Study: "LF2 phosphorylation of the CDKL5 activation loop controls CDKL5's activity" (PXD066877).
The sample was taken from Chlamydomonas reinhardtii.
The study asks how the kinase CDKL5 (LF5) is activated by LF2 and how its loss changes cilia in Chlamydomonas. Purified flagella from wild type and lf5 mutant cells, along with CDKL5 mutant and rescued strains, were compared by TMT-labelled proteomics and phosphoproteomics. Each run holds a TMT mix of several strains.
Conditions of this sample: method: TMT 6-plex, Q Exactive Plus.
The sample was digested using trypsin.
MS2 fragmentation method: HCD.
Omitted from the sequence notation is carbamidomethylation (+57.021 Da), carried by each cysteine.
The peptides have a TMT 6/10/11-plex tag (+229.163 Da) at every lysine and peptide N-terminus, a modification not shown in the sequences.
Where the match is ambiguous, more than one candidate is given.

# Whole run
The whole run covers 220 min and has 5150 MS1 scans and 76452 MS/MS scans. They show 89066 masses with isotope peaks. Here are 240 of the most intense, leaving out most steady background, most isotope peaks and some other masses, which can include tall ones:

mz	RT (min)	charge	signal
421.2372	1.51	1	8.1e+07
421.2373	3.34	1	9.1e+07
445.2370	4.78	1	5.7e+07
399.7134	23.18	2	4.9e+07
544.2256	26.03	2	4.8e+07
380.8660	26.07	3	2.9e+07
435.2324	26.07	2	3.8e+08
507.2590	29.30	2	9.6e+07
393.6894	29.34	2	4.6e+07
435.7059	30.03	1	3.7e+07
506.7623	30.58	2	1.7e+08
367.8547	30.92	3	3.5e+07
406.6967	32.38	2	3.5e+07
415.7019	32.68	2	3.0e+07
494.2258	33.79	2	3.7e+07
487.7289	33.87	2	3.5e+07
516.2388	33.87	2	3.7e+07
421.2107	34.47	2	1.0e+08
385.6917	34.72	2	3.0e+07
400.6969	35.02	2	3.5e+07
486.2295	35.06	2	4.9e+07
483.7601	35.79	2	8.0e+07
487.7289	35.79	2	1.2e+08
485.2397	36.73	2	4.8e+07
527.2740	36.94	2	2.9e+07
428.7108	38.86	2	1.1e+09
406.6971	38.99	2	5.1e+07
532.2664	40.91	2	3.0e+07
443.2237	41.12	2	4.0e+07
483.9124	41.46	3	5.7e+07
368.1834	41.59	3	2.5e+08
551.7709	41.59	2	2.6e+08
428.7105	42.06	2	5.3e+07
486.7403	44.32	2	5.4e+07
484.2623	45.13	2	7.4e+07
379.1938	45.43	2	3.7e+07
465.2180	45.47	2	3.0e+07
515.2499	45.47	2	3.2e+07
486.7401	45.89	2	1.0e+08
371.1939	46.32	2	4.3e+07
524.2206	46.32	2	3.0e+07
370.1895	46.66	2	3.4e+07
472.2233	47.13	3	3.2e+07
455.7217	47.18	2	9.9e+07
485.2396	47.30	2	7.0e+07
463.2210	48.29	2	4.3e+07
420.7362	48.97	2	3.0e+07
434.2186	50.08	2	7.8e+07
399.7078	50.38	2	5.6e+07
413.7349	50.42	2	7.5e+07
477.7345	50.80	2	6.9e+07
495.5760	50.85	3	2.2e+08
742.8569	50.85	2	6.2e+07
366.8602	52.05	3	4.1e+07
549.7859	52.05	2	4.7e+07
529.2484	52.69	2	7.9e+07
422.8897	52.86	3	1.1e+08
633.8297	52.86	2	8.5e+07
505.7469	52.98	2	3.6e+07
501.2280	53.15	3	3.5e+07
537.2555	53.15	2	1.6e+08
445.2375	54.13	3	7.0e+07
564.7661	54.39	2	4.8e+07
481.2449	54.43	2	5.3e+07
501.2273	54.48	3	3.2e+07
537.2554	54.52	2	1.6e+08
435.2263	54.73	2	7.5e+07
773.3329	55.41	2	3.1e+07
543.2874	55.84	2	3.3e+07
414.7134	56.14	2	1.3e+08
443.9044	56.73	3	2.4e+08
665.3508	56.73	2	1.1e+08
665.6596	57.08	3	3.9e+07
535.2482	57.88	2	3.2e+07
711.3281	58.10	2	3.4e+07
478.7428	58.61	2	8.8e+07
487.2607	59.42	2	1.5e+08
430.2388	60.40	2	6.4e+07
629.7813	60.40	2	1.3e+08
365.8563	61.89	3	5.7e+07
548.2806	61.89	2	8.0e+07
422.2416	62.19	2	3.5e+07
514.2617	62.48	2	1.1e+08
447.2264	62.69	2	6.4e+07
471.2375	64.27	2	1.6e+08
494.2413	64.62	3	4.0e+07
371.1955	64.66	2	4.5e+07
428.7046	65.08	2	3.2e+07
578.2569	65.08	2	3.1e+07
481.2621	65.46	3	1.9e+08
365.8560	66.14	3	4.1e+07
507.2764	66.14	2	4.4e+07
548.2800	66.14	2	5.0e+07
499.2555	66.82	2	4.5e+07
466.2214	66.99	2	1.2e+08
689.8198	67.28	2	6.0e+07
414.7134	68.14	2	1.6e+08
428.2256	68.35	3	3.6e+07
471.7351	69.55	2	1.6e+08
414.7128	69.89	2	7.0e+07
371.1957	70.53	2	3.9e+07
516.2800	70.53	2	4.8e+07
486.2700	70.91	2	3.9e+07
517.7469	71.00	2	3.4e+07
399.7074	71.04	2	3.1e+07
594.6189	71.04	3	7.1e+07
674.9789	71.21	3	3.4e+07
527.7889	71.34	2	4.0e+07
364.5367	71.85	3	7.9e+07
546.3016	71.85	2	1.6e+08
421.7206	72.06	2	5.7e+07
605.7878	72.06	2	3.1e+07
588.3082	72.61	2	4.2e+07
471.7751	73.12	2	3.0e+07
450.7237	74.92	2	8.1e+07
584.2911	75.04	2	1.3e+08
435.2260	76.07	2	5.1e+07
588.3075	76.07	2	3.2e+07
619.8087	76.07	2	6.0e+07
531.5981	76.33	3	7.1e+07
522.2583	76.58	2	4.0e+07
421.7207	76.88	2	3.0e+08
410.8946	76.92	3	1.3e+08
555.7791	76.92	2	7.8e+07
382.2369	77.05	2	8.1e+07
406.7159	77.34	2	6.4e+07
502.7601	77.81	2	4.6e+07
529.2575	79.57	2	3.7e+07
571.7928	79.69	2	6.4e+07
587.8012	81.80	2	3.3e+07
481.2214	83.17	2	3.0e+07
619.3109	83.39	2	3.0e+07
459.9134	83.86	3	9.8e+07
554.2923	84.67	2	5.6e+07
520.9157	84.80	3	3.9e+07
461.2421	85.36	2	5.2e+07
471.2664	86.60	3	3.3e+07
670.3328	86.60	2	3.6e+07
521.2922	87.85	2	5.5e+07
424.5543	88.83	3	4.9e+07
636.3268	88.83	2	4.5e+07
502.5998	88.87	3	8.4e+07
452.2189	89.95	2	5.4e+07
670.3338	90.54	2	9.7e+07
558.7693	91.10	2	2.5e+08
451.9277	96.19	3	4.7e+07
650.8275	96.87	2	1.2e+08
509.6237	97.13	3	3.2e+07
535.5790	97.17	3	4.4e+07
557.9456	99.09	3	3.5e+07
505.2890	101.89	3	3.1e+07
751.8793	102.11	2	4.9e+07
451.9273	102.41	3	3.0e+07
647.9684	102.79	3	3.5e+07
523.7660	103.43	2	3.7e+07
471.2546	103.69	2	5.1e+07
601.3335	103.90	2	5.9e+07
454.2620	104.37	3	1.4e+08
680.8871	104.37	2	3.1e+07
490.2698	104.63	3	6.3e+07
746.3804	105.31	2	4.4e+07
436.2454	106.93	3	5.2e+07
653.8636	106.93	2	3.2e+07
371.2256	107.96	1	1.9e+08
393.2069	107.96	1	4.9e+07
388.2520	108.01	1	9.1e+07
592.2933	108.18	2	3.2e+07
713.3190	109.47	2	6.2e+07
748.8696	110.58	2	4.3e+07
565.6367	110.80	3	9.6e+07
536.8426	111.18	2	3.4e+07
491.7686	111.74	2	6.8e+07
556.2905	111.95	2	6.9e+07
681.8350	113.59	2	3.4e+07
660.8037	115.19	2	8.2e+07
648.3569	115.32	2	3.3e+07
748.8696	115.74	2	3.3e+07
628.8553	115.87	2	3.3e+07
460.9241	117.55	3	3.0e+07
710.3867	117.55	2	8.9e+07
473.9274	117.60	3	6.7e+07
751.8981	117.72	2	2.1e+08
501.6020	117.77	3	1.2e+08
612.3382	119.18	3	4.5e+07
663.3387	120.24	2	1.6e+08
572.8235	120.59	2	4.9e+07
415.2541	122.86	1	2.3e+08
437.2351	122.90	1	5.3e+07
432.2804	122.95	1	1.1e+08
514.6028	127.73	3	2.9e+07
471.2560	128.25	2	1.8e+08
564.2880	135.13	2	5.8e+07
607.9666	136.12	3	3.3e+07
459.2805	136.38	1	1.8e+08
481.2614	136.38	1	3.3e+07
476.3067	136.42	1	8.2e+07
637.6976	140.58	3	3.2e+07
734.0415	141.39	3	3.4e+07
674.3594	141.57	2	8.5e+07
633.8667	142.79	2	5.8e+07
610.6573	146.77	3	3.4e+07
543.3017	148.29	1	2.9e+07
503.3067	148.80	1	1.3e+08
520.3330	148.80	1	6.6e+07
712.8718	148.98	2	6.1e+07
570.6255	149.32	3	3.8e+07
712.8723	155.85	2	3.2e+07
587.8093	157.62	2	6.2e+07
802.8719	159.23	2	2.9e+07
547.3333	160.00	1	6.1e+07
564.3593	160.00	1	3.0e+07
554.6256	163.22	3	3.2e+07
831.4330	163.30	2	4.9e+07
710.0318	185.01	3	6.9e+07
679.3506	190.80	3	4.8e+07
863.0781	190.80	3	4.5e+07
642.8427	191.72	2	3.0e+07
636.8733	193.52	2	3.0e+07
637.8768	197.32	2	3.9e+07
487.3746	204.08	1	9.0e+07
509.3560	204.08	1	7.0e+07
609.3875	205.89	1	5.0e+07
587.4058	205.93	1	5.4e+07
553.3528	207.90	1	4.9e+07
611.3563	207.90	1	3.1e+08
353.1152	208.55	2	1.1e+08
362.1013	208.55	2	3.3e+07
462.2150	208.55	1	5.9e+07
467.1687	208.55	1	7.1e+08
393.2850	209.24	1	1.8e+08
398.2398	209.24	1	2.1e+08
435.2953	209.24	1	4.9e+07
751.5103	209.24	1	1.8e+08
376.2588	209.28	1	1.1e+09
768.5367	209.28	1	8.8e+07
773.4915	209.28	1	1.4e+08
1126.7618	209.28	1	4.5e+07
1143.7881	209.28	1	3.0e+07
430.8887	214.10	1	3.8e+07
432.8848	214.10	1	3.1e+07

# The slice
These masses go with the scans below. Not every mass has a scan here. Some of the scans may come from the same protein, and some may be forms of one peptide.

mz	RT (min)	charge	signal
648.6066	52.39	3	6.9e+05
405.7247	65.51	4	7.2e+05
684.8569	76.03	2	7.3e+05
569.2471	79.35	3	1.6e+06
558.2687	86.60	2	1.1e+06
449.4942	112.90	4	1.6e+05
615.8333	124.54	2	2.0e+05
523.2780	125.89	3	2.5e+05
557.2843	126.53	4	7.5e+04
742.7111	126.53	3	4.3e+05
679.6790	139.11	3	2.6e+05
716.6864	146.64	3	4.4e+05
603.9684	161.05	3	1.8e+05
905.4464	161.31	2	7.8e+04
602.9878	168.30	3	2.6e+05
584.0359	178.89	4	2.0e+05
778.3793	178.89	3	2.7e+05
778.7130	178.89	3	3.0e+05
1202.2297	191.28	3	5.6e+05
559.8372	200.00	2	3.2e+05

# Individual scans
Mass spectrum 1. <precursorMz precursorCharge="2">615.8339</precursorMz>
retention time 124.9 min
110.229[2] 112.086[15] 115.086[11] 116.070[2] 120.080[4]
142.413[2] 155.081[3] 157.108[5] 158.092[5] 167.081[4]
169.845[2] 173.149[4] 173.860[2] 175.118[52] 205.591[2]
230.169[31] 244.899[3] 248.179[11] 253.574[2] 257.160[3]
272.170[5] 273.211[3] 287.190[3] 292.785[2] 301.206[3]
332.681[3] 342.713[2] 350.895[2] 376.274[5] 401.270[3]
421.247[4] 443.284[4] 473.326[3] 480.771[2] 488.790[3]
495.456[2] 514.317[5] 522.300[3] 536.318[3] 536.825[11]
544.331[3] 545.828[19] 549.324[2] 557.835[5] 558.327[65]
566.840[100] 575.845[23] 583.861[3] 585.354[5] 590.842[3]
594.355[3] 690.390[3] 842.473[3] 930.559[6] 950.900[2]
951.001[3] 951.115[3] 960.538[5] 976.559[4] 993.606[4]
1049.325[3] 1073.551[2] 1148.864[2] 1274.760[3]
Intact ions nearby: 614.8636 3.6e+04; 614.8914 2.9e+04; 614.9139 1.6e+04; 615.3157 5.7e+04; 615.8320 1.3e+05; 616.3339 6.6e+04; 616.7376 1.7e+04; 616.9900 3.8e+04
Candidate: not identified

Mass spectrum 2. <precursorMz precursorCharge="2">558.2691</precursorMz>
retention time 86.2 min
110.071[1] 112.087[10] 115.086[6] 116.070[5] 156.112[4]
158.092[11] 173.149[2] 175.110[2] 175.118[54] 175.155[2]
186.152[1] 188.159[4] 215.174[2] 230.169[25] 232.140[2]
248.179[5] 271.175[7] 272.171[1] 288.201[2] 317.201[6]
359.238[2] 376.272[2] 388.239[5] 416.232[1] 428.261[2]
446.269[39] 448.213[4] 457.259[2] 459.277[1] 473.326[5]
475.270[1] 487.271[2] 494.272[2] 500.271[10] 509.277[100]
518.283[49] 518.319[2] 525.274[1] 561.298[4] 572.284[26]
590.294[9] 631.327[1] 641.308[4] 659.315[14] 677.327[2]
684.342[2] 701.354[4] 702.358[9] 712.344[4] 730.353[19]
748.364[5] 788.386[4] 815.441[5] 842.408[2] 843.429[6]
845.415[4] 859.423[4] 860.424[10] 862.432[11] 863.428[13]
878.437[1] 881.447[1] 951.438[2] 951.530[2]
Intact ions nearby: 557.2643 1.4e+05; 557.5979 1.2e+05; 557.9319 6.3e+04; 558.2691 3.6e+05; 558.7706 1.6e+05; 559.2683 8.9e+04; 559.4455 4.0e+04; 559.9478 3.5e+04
Candidate: SAS[Phospho]DSALR
Confidence: 0.85
Alternative assignments: SASDS[Phospho]ALR, probability 0.15
The fragments leave the site open.
From: Uncharacterized protein (CHLRE_06g278179v5, A0A2K3DP34)
Fragment matches, taking the likeliest candidate:
y1 175.118
y2 288.201
y3 359.238
y4 446.269
y5 561.298
b1 317.201
b2 388.239
y1-NH3 158.092
y2-NH3 271.175
y4-H2O 428.261
y7-H3PO4 701.354
b3-H3PO4 457.259
b4-H3PO4 572.284
b5-H3PO4 659.315
b6-H3PO4 730.353
b7-H3PO4 843.429
prec-H3PO4^2+ 509.277
imm(R-NH3) 112.087
cleaved tag 230.169

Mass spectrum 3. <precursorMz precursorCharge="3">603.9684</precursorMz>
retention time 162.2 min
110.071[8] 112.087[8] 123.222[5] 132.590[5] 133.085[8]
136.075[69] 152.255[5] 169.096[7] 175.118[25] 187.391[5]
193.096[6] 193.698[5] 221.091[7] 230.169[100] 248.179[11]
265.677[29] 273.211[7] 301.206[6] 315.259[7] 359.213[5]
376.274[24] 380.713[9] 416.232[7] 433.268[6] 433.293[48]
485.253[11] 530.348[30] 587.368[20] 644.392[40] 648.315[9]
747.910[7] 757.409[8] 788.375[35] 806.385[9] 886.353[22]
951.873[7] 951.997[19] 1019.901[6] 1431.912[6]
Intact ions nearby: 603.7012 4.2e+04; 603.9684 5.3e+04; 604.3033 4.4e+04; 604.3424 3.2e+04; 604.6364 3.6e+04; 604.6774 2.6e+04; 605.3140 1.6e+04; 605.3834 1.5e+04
Candidate: ADS[Phospho]YGTVYGGPGK
Confidence: 0.95
From: Gelsolin-like domain-containing protein (CHLRE_12g555550v5, A0A2K3D5U6)
Fragment matches:
y1 376.274
y2 433.293
y3 530.348
y3^2+ 265.677
y4 587.368
y5 644.392
b1 301.206
b2 416.232
b3-H3PO4 485.253
b4-H3PO4 648.315
b6-H3PO4 806.385
b6-H2O 886.353
a1 273.211
internal YG-CO 193.096
internal YG 221.091
imm(Y) 136.075
cleaved tag 230.169

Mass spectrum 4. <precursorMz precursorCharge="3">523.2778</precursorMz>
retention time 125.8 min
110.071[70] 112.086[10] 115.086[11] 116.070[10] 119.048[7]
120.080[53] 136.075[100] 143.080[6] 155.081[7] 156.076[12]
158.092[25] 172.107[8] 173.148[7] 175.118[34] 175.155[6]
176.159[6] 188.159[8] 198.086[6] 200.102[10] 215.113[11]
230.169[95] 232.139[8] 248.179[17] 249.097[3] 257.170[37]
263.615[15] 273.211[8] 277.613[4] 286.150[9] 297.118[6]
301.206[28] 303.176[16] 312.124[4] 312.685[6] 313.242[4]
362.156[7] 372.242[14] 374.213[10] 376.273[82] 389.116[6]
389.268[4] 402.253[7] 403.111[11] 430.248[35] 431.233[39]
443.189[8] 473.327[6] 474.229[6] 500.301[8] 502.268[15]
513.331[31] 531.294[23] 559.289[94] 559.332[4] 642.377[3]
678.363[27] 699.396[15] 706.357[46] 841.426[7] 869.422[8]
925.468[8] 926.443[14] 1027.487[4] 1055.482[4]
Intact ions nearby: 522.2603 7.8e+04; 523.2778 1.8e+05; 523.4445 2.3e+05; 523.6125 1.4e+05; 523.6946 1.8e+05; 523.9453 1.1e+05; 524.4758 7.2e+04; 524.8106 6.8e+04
Candidate: AEEFYGEHK
Confidence: 0.99
From: Nucleoside diphosphate kinase 6 (CHLRE_16g654300v5, Q69B19)
Fragment matches:
y1 376.273
y2 513.331
y2^2+ 257.170
y3 642.377
y4 699.396
b1 301.206
b2 430.248
b3 559.289
b4 706.357
b5 869.422
b6 926.443
b7 1055.482
y3-H2O^2+ 312.685
a1 273.211
a2 402.253
a3 531.294
a4 678.363
a5 841.426
a7 1027.487
imm(H) 110.071
imm(F) 120.080
imm(Y) 136.075
cleaved tag 230.169

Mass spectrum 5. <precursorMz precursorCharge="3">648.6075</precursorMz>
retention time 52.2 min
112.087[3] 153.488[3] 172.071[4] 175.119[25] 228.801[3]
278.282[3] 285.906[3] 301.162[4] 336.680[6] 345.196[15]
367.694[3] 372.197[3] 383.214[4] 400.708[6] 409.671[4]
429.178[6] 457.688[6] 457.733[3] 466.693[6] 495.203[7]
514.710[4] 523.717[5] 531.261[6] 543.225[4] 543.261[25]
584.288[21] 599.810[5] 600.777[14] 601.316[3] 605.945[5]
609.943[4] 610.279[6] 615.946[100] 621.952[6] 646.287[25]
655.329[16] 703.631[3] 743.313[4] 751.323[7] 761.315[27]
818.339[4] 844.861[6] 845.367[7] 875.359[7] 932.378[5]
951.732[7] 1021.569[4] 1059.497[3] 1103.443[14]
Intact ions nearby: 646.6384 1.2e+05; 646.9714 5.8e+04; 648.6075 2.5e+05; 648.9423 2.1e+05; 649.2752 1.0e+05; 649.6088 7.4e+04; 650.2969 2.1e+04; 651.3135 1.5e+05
Candidate: DGEDDGGGGGGAAGS[Phospho]GSRR
Confidence: 0.55
Alternative assignments: DGEDDGGGGGGAAGSGS[Phospho]RR, probability 0.40
The fragments leave the site open.
From: Uncharacterized protein (CHLRE_05g238260v5, A0A2K3DSY9)
Fragment matches, taking the likeliest candidate:
y1 175.119
b1 345.196
b3 531.261
b4 646.287
b5 761.315
b6 818.339
b7 875.359
b8 932.378
b11 1103.443
y6-H3PO4 601.316
y6-H3PO4^2+ 301.162
y7-H3PO4^2+ 336.680
y8-H3PO4^2+ 372.197
y9-H3PO4^2+ 400.708
y11-H3PO4^2+ 457.733
y14-H3PO4^2+ 543.261
y15-H3PO4^2+ 600.777
y18-H3PO4^2+ 751.323
prec-H3PO4^3+ 615.946
internal GGG 172.071
imm(R-NH3) 112.087

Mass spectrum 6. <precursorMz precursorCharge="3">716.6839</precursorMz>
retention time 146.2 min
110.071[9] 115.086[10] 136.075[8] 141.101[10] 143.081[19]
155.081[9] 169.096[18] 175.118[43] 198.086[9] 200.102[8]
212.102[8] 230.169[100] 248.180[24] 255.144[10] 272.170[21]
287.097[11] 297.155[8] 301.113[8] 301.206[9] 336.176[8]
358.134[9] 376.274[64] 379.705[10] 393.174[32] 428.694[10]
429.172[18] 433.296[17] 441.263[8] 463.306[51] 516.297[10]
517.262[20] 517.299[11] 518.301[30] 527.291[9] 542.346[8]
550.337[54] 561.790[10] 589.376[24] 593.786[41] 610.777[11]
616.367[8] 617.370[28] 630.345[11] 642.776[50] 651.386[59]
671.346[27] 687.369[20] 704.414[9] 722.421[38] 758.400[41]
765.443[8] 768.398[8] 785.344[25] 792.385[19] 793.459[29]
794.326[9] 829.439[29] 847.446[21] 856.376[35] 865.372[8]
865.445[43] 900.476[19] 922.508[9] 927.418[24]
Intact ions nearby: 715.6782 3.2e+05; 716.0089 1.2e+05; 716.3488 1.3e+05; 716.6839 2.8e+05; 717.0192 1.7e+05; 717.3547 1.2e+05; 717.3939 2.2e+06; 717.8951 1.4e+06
Candidate: AM[Oxidation]S[Phospho]LGAAADNGAAATSSK
Confidence: 0.99
From: Gelsolin-like domain-containing protein (CHLRE_12g555550v5, A0A2K3D5U6)
Fragment matches:
y1 376.274
y2 463.306
y3 550.337
y4 651.386
y5 722.421
y6 793.459
b1 301.206
b5 785.344
b6 856.376
b7 927.418
y5-H2O 704.414
b3-H3PO4 517.262
b4-H3PO4 630.345
b5-H3PO4 687.369
b6-H3PO4 758.400
b6-CH4SO 792.385
b7-H3PO4 829.439
b8-H3PO4 900.476
internal GAA 200.102
internal DNG 287.097
internal ADN 301.113
internal ADNG 358.134
cleaved tag 230.169

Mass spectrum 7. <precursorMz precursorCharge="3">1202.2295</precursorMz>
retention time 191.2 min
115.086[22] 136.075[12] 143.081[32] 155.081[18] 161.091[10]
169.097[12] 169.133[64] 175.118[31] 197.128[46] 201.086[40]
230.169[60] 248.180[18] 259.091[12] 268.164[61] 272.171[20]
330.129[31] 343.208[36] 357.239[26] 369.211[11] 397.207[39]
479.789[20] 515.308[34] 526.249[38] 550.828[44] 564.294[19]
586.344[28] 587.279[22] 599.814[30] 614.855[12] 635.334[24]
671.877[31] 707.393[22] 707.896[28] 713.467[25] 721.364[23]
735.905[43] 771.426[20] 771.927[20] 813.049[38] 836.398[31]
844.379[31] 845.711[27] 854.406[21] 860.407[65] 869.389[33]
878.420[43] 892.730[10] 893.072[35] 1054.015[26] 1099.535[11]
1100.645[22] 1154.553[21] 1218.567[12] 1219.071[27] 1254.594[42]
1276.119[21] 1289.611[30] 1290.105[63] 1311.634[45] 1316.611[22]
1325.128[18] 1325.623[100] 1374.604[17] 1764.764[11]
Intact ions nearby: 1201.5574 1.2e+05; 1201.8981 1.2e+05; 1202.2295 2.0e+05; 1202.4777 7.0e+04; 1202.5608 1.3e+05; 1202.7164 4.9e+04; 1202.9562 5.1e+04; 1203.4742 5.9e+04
Candidate: unidentified

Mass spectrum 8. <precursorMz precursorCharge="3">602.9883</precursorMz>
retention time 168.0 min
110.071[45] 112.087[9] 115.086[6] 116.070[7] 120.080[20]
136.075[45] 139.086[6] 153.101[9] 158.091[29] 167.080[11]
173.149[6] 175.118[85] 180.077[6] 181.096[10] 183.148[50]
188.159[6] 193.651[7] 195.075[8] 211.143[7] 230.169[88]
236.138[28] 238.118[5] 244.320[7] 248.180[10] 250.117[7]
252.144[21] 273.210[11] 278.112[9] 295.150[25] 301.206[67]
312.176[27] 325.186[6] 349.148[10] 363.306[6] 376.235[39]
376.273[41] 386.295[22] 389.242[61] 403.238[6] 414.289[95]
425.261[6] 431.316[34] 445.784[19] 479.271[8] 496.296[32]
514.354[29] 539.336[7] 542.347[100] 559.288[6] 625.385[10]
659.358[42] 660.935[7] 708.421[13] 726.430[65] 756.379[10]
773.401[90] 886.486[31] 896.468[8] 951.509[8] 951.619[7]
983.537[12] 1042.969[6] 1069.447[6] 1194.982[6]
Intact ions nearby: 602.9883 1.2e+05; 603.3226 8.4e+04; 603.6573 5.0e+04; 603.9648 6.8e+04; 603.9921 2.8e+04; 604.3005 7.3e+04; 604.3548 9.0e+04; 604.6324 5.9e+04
Candidate: ALQTT[Phospho]PINYAIHR
Confidence: 0.80
Alternative assignments: ALQT[Phospho]TPINYAIHR, probability 0.20
The fragments leave the site open.
From: Uncharacterized protein (CHLRE_12g496100v5, A8JGP1)
Fragment matches, taking the likeliest candidate:
y1 175.118
y2 312.176
y3 425.261
y4 496.296
y5 659.358
y6 773.401
y7 886.486
y8 983.537
b1 301.206
b2 414.289
b3 542.347
y1-NH3 158.091
y2-NH3 295.150
y4-NH3 479.271
y6-NH3 756.379
b4-H2O 625.385
b5-H3PO4 726.430
a1 273.210
a2 386.295
a3 514.354
internal PI-CO 183.148
internal PI 211.143
internal NY-CO 250.117
internal NY 278.112
internal PIN 325.186
internal NYA 349.148
internal PINYA 559.288
imm(H) 110.071
imm(R-NH3) 112.087
imm(Y) 136.075
cleaved tag 230.169

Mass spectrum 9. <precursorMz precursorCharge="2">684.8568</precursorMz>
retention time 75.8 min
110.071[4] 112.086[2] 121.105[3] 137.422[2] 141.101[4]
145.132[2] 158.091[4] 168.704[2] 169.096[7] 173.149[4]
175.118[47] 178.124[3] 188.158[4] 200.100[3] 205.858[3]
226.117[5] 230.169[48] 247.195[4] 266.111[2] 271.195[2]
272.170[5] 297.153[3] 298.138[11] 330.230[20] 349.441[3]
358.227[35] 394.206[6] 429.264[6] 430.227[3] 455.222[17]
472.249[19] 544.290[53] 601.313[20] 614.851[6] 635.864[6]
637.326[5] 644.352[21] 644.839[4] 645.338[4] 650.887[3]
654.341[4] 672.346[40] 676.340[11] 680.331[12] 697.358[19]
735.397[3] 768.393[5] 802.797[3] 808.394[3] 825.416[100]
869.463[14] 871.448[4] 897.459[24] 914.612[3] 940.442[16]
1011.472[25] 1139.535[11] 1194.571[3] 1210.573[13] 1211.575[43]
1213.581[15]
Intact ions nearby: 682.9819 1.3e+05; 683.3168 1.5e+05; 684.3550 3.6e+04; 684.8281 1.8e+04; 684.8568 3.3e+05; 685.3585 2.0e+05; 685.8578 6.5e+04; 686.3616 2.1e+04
Candidate: QADGAPGAPAER
Confidence: 0.99
From: Gbp1p (GBP1, Q39568)
Fragment matches:
y1 175.118
y4 472.249
y7 697.358
y8 768.393
y9 825.416
y10 940.442
y11 1011.472
b1 358.227
b2 429.264
b3 544.290
b4 601.313
b5 672.346
b8 897.459
y1-NH3 158.091
y4-NH3 455.222
y7-NH3 680.331
y9-NH3 808.394
b5-H2O 654.341
a1 330.230
a5 644.352
a8 869.463
prec-NH3^2+ 676.340
internal AP-CO 141.101
internal AP 169.096
internal GAP 226.117
internal APGA 297.153
internal PAE 298.138
internal PGAPA 394.206
imm(R-NH3) 112.086
cleaved tag 230.169

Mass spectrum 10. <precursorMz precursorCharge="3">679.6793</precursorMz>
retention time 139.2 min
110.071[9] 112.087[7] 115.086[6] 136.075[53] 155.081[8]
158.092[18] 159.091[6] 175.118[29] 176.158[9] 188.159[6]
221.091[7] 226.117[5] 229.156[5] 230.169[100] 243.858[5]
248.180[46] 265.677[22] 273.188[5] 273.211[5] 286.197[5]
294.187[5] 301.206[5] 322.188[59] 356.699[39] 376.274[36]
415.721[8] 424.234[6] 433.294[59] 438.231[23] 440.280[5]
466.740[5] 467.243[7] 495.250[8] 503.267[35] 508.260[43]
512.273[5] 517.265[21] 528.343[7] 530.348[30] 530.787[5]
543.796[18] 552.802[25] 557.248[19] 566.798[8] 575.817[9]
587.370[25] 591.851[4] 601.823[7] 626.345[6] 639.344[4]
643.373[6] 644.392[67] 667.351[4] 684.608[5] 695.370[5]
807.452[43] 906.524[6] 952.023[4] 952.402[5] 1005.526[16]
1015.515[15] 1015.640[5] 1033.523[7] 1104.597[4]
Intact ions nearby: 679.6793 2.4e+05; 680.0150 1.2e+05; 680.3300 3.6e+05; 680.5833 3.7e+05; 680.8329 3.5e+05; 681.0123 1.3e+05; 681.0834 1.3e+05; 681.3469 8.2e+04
Against scan 3, the neutral mass is about 227.13 Da heavier. The peaks in common include that scan's b1, y1, y2, y3, y3^2+, y4 and y5. Moved by the same mass: that scan's b2 to 643.373 (b4 here).
Candidate: ARADS[Phospho]YGTVYGGPGK
Confidence: 0.99
From: Gelsolin-like domain-containing protein (CHLRE_12g555550v5, A0A2K3D5U6)
Fragment matches:
y1 376.274
y2 433.294
y3 530.348
y3^2+ 265.677
y4 587.370
y4^2+ 294.187
y5 644.392
y6 807.452
y7 906.524
b1 301.206
b2^2+ 229.156
b3 528.343
b4 643.373
b4^2+ 322.188
b2-NH3 440.280
b4-NH3 626.345
b5-H3PO4^2+ 356.699
b6-H3PO4^2+ 438.231
b7-H3PO4^2+ 466.740
b8-H3PO4 1033.523
b8-H3PO4^2+ 517.265
b8-H2O^2+ 557.248
b9-H3PO4^2+ 566.798
a1 273.211
internal GP 155.081
internal YG 221.091
imm(R-NH3) 112.087
imm(Y) 136.075
cleaved tag 230.169

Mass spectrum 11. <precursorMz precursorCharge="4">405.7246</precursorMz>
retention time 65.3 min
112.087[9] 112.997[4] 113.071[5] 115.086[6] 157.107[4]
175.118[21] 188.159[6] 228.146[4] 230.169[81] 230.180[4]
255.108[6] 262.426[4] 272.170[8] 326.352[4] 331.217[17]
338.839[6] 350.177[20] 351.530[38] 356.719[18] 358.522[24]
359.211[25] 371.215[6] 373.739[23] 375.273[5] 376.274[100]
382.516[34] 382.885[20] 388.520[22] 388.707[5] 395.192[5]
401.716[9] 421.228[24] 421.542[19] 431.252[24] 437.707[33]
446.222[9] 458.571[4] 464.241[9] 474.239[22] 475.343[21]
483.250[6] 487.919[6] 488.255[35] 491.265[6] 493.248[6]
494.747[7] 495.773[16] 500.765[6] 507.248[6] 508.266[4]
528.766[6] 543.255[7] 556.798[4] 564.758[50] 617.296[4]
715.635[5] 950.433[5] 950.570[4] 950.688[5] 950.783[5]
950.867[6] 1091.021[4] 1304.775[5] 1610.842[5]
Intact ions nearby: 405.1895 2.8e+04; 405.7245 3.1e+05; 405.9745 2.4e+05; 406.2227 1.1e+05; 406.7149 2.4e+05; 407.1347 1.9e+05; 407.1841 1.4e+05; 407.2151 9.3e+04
Candidate: EDREDRDVK
Confidence: 0.99
From: Gbp1p (GBP1, Q39568)
Fragment matches:
y1 376.274
y2 475.343
y4^2+ 373.739
y5^2+ 431.252
y6^2+ 495.773
y7^3+ 382.885
y8^3+ 421.228
b1 359.211
b2 474.239
b5^2+ 437.707
b7^3+ 382.516
b6-NH3^2+ 507.248
b7-NH3^2+ 564.758
a1 331.217
imm(R-NH3) 112.087
cleaved tag 230.169

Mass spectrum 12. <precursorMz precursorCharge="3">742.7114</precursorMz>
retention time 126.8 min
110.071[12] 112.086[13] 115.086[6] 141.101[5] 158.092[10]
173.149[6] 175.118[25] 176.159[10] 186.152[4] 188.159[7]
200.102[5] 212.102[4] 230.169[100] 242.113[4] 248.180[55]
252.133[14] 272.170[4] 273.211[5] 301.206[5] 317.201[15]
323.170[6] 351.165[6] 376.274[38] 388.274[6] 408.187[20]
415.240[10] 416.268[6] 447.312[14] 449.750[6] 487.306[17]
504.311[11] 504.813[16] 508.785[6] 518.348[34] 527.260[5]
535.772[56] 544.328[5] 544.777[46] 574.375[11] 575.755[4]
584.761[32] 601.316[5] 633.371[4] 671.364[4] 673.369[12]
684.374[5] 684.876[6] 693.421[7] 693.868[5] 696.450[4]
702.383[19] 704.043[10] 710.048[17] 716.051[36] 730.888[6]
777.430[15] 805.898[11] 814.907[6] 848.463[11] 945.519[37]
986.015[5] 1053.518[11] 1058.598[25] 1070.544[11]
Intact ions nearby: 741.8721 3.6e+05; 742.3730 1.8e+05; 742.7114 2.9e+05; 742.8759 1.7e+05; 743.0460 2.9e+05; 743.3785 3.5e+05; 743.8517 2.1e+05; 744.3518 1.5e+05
Candidate: SVAGERS[Phospho]GDLPAGSDAAK
Confidence: 0.99
From: Uncharacterized protein (CHLRE_12g502150v5, A0A2K3D375)
Fragment matches:
y1 376.274
y2 447.312
y3 518.348
y4 633.371
y6 777.430
y7 848.463
y8 945.519
y9 1058.598
b1 317.201
b2 416.268
b3 487.306
b4 544.328
b5 673.369
b6^2+ 415.240
b9^2+ 584.761
b7-H3PO4^2+ 449.750
b9-H3PO4 1070.544
b9-H3PO4^2+ 535.772
b9-H2O^2+ 575.755
b15-H3PO4^2+ 805.898
a2 388.274
prec-H3PO4^3+ 710.048
imm(R-NH3) 112.086
cleaved tag 230.169

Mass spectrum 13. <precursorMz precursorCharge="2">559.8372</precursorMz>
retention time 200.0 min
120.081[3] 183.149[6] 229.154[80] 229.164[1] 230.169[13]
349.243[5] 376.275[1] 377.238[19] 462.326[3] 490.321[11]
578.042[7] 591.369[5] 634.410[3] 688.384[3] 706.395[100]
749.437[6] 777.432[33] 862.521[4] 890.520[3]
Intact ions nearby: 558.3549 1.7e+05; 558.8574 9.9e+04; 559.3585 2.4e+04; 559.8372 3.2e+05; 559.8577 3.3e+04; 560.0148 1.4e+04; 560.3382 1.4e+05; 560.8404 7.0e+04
Candidate: FITDAIPI
Confidence: 0.99
From: Uncharacterized protein (CHLRE_13g575701v5, A8HT55)
Fragment matches:
y2 229.154
b1 377.238
b2 490.321
b3 591.369
b4 706.395
b5 777.432
b6 890.520
b4-H2O 688.384
a1 349.243
a2 462.326
a5 749.437
a6 862.521
imm(F) 120.081
cleaved tag 230.169

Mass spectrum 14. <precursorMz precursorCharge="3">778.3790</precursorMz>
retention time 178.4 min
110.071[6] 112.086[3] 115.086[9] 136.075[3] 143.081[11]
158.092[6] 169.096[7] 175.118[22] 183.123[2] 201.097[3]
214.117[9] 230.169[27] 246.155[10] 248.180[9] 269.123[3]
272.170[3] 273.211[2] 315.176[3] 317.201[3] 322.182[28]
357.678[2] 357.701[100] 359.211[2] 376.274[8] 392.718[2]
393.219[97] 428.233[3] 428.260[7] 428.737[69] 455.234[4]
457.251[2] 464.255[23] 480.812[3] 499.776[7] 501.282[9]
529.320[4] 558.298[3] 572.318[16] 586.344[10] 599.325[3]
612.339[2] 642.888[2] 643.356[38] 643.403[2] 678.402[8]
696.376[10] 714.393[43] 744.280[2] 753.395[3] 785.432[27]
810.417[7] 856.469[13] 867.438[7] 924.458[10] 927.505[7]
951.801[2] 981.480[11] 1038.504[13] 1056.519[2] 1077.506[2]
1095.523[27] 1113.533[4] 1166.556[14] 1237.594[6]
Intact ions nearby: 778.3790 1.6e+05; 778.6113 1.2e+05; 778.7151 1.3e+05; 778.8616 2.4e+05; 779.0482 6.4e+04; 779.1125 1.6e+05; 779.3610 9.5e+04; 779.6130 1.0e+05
Candidate: EAAAAAAAAAAAGGGGGGGPGNLS[Phospho]AR
Confidence: 0.99
From: Uncharacterized protein (CHLRE_05g238260v5, A0A2K3DSY9)
Fragment matches:
y1 175.118
y2 246.155
b1 359.211
b3 501.282
b4 572.318
b5 643.356
b6 714.393
b7 785.432
b8 856.469
b9 927.505
y1-NH3 158.092
y3-H3PO4 315.176
y4-H3PO4 428.260
y6-H3PO4 599.325
y8-H3PO4 753.395
y9-H3PO4 810.417
y10-H3PO4 867.438
y11-H3PO4 924.458
y12-H3PO4 981.480
y13-H3PO4 1038.504
y14-H3PO4 1095.523
y15-H3PO4 1166.556
y16-H3PO4 1237.594
internal AAA 214.117
internal PGN 269.123
imm(R-NH3) 112.086
cleaved tag 230.169

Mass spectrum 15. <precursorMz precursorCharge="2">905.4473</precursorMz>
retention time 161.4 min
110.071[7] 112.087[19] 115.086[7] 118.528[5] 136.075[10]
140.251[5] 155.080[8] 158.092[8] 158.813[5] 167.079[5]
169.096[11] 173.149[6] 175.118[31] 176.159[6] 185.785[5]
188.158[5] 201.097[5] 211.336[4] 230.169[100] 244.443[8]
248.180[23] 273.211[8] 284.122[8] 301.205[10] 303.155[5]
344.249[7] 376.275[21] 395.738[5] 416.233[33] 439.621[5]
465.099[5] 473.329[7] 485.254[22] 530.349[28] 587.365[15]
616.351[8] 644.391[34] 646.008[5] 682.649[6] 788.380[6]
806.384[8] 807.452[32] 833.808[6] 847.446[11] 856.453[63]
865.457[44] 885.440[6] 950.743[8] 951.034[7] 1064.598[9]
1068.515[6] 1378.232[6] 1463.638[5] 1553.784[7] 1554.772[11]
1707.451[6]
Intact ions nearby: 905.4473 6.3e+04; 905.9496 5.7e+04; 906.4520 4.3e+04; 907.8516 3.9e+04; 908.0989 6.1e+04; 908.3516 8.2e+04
Same neutral mass as scan 3, at another charge. The peaks in common include that scan's b1, b2, y1, y3, y4 and y5.
Candidate: ADS[Phospho]YGTVYGGPGK
Confidence: 0.98
From: Gelsolin-like domain-containing protein (CHLRE_12g555550v5, A0A2K3D5U6)
Fragment matches:
y1 376.275
y3 530.349
y4 587.365
y5 644.391
y6 807.452
y9 1064.598
b1 301.205
b2 416.233
b3-H3PO4 485.254
b6-H3PO4 806.384
b8-H3PO4 1068.515
a1 273.211
prec-H3PO4^2+ 856.453
imm(Y) 136.075
cleaved tag 230.169

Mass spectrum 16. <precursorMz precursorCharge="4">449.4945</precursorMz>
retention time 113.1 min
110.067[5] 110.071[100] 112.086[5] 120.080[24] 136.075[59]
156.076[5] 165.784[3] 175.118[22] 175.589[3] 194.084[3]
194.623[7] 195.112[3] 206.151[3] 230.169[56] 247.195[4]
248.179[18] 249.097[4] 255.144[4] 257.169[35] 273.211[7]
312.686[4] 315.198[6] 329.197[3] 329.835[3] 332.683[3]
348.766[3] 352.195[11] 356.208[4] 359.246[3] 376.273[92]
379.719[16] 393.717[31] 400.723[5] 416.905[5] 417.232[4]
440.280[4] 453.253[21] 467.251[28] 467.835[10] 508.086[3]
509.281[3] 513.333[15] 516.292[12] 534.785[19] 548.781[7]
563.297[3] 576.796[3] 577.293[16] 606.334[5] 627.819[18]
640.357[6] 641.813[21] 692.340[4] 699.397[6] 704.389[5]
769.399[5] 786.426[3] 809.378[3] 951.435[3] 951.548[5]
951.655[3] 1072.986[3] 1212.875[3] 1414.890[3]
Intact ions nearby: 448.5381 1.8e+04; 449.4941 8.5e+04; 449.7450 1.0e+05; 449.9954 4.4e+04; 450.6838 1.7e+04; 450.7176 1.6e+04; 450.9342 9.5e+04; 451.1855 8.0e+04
Against scan 4, the neutral mass is about 227.14 Da heavier. Shared peaks include scan 4's y1, y2, y2^2+ and y4. Shifted by that mass: that scan's b3 to 786.426 (b5 here).
Candidate: ARAEEFYGEHK
Confidence: 0.99
From: Nucleoside diphosphate kinase 6 (CHLRE_16g654300v5, Q69B19)
Fragment matches:
y1 376.273
y2 513.333
y2^2+ 257.169
y4 699.397
b4^2+ 329.197
b5 786.426
b5^2+ 393.717
b6^2+ 467.251
b7^2+ 548.781
b8^2+ 577.293
b9^2+ 641.813
y1-NH3 359.246
y3-H2O^2+ 312.686
b2-NH3 440.280
b4-NH3 640.357
b5-NH3 769.399
a1 273.211
imm(H) 110.071
imm(R-NH3) 112.086
imm(F) 120.080
imm(Y) 136.075
cleaved tag 230.169

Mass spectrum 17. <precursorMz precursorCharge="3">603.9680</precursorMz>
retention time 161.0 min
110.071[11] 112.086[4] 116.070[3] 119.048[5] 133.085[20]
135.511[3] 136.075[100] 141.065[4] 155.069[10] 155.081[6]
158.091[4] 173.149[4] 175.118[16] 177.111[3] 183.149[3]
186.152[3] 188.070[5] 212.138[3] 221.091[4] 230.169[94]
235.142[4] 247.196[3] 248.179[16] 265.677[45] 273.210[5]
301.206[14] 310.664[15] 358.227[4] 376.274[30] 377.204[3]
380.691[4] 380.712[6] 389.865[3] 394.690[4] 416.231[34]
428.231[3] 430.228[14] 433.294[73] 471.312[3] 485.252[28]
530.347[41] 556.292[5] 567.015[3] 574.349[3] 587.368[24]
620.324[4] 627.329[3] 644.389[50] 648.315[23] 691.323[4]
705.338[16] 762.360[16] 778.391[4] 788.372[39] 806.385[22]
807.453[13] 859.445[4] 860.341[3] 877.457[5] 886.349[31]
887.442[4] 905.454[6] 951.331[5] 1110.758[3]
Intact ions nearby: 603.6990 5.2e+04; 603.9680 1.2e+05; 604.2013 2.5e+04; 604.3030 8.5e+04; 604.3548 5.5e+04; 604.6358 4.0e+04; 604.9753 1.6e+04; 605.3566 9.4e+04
The same precursor as scan 3. Recurring here: that scan's b1, b2, y1, y2, y3, y3^2+, y4 and y5.
Candidate: ADS[Phospho]YGTVYGGPGK
Confidence: 0.99
From: Gelsolin-like domain-containing protein (CHLRE_12g555550v5, A0A2K3D5U6)
Fragment matches:
y1 376.274
y2 433.294
y3 530.347
y3^2+ 265.677
y4 587.368
y5 644.389
y6 807.453
b1 301.206
b2 416.231
b3-H3PO4 485.252
b4-H3PO4 648.315
b5-H3PO4 705.338
b6-H3PO4 806.385
b6-H2O 886.349
b7-H3PO4 905.454
a1 273.210
internal GP 155.081
internal YG 221.091
imm(Y) 136.075
cleaved tag 230.169

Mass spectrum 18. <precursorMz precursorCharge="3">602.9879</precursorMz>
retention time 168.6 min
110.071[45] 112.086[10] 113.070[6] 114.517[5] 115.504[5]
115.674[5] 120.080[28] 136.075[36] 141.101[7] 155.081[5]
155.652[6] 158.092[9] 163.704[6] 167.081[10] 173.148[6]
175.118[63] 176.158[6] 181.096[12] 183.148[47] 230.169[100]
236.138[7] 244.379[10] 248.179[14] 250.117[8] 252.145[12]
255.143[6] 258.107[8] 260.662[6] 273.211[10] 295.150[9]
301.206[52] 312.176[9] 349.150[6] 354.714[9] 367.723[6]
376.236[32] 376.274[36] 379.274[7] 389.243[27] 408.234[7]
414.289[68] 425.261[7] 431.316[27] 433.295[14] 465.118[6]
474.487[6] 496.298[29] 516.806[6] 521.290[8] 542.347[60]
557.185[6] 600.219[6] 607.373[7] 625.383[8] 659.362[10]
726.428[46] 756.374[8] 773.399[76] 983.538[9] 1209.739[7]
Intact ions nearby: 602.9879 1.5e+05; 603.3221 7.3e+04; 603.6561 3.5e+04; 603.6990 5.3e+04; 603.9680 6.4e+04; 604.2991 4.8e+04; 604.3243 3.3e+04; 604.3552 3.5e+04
Candidate: ALQTT[Phospho]PINYAIHR
Confidence: 0.80
Alternative assignments: ALQT[Phospho]TPINYAIHR, probability 0.20
The fragments leave the site open.
From: Uncharacterized protein (CHLRE_12g496100v5, A8JGP1)
Fragment matches, taking the likeliest candidate:
y1 175.118
y2 312.176
y3 425.261
y4 496.298
y5 659.362
y6 773.399
y8 983.538
b1 301.206
b2 414.289
b3 542.347
y1-NH3 158.092
y2-NH3 295.150
y3-NH3 408.234
y6-NH3 756.374
b4-H2O 625.383
b5-H3PO4 726.428
a1 273.211
internal NYA 349.150
imm(H) 110.071
imm(R-NH3) 112.086
imm(Y) 136.075
cleaved tag 230.169

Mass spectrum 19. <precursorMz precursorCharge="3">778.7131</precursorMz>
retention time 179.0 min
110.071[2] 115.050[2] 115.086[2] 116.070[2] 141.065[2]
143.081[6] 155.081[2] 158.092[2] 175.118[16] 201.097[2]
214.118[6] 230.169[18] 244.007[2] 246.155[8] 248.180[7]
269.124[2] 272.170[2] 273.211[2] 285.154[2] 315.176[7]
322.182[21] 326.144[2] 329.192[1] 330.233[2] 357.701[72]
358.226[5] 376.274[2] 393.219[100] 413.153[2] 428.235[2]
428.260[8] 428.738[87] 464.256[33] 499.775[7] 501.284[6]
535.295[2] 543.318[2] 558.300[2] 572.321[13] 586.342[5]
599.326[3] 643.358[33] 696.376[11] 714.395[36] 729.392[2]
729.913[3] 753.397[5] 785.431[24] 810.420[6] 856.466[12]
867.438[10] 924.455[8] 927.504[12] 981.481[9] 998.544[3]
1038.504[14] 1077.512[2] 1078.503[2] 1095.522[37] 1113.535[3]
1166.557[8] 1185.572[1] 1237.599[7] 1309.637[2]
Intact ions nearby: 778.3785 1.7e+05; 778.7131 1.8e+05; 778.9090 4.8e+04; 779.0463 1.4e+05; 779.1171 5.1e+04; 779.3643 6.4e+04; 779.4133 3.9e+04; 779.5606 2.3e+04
Candidate: EAAAAAAAAAAAGGGGGGGPGNLS[Phospho]AR picked at isotope +1
Confidence: 0.99
From: Uncharacterized protein (CHLRE_05g238260v5, A0A2K3DSY9)
Fragment matches:
y1 175.118
y2 246.155
y3 413.153
b3 501.284
b4 572.321
b5 643.358
b6 714.395
b7 785.431
b8 856.466
b9 927.504
b10 998.544
y1-NH3 158.092
y3-H3PO4 315.176
y4-H3PO4 428.260
y6-H3PO4 599.326
y8-H3PO4 753.397
y9-H3PO4 810.420
y10-H3PO4 867.438
y11-H3PO4 924.455
y12-H3PO4 981.481
y13-H3PO4 1038.504
y14-H3PO4 1095.522
y15-H3PO4 1166.557
y16-H3PO4 1237.599
internal GG 115.050
internal AA-CO 115.086
internal AA 143.081
internal GP 155.081
internal AAA 214.118
internal PGN 269.124
internal GNL 285.154
internal GPGN 326.144
cleaved tag 230.169

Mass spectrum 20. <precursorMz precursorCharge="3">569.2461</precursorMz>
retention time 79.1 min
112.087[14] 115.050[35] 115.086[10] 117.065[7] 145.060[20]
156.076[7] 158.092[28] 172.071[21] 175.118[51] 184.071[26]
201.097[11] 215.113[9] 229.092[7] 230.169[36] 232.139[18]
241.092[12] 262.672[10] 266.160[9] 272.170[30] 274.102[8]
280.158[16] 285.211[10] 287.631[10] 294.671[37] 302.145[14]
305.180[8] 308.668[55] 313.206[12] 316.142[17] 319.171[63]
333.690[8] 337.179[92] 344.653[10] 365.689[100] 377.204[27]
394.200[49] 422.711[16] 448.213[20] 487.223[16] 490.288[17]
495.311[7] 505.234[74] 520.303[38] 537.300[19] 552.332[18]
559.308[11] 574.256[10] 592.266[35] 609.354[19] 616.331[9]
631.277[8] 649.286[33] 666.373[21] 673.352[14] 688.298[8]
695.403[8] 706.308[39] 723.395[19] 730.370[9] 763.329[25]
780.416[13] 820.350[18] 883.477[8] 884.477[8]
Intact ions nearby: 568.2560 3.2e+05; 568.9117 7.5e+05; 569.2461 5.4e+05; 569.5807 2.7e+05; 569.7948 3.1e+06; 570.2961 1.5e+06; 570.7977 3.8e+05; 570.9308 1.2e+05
Candidate: Y[Phospho]TGGDVAPFFS[Phospho]R
Confidence: 0.75
Alternative assignments: YT[Phospho]GGDVAPFFS[Phospho]R, probability 0.15
The fragments leave the site open.
From: Gelsolin-like domain-containing protein (CHLRE_12g555550v5, A0A2K3D5U6)
Fragment matches, taking the likeliest candidate:
y1 175.118
b2 574.256
b3 631.277
b4 688.298
y1-NH3 158.092
imm(R-NH3) 112.087
cleaved tag 230.169

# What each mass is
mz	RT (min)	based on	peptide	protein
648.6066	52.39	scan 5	DGEDDGGGGGGAAGS[Phospho]GSRR (site uncertain)	Uncharacterized protein (A0A2K3DSY9)
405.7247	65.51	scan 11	EDREDRDVK	GBP1
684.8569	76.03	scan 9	QADGAPGAPAER	GBP1
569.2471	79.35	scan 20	Y[Phospho]TGGDVAPFFS[Phospho]R (site uncertain)	Gelsolin-like domain-containing protein (A0A2K3D5U6)
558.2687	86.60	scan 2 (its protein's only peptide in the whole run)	SAS[Phospho]DSALR (site uncertain)	Uncharacterized protein (A0A2K3DP34) (rests on one peptide)
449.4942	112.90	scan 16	ARAEEFYGEHK	Nucleoside diphosphate kinase 6 (Q69B19)
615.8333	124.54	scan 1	unknown	-
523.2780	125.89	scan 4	AEEFYGEHK	Nucleoside diphosphate kinase 6 (Q69B19)
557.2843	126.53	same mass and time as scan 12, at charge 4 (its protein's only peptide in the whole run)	SVAGERS[Phospho]GDLPAGSDAAK	Uncharacterized protein (A0A2K3D375) (rests on one peptide)
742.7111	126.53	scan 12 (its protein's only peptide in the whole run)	SVAGERS[Phospho]GDLPAGSDAAK	Uncharacterized protein (A0A2K3D375) (rests on one peptide)
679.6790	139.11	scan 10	ARADS[Phospho]YGTVYGGPGK	Gelsolin-like domain-containing protein (A0A2K3D5U6)
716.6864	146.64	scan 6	AM[Oxidation]S[Phospho]LGAAADNGAAATSSK	Gelsolin-like domain-containing protein (A0A2K3D5U6)
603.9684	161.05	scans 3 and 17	ADS[Phospho]YGTVYGGPGK	Gelsolin-like domain-containing protein (A0A2K3D5U6)
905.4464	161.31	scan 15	ADS[Phospho]YGTVYGGPGK	Gelsolin-like domain-containing protein (A0A2K3D5U6)
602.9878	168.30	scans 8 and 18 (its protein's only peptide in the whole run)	ALQTT[Phospho]PINYAIHR (site uncertain)	Uncharacterized protein (A8JGP1) (rests on one peptide)
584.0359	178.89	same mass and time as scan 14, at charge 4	EAAAAAAAAAAAGGGGGGGPGNLS[Phospho]AR	Uncharacterized protein (A0A2K3DSY9)
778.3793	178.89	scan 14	EAAAAAAAAAAAGGGGGGGPGNLS[Phospho]AR	Uncharacterized protein (A0A2K3DSY9)
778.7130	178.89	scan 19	EAAAAAAAAAAAGGGGGGGPGNLS[Phospho]AR picked at isotope +1	Uncharacterized protein (A0A2K3DSY9)
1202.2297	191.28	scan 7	unknown	-
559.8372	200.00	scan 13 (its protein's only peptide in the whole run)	FITDAIPI	Uncharacterized protein (A8HT55) (rests on one peptide)

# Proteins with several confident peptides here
- Scans 3, 6, 10, 15, 17 and 20: 4 peptides of Gelsolin-like domain-containing protein (CHLRE_12g555550v5, A0A2K3D5U6). These scans cover residues 217-228, 364-378 and 770-787 of its 787 residues.
- Scans 4 and 16: 2 peptides of Nucleoside diphosphate kinase 6 (CHLRE_16g654300v5, Q69B19). These scans cover residues 46-56 of its 586 residues.
- Scans 5, 14 and 19: 2 peptides of Uncharacterized protein (CHLRE_05g238260v5, A0A2K3DSY9). These scans cover residues 228-246 and 257-282 of its 742 residues.
- Scans 9 and 11: 2 peptides of Gbp1p (GBP1, Q39568). These scans cover residues 85-105 of its 221 residues.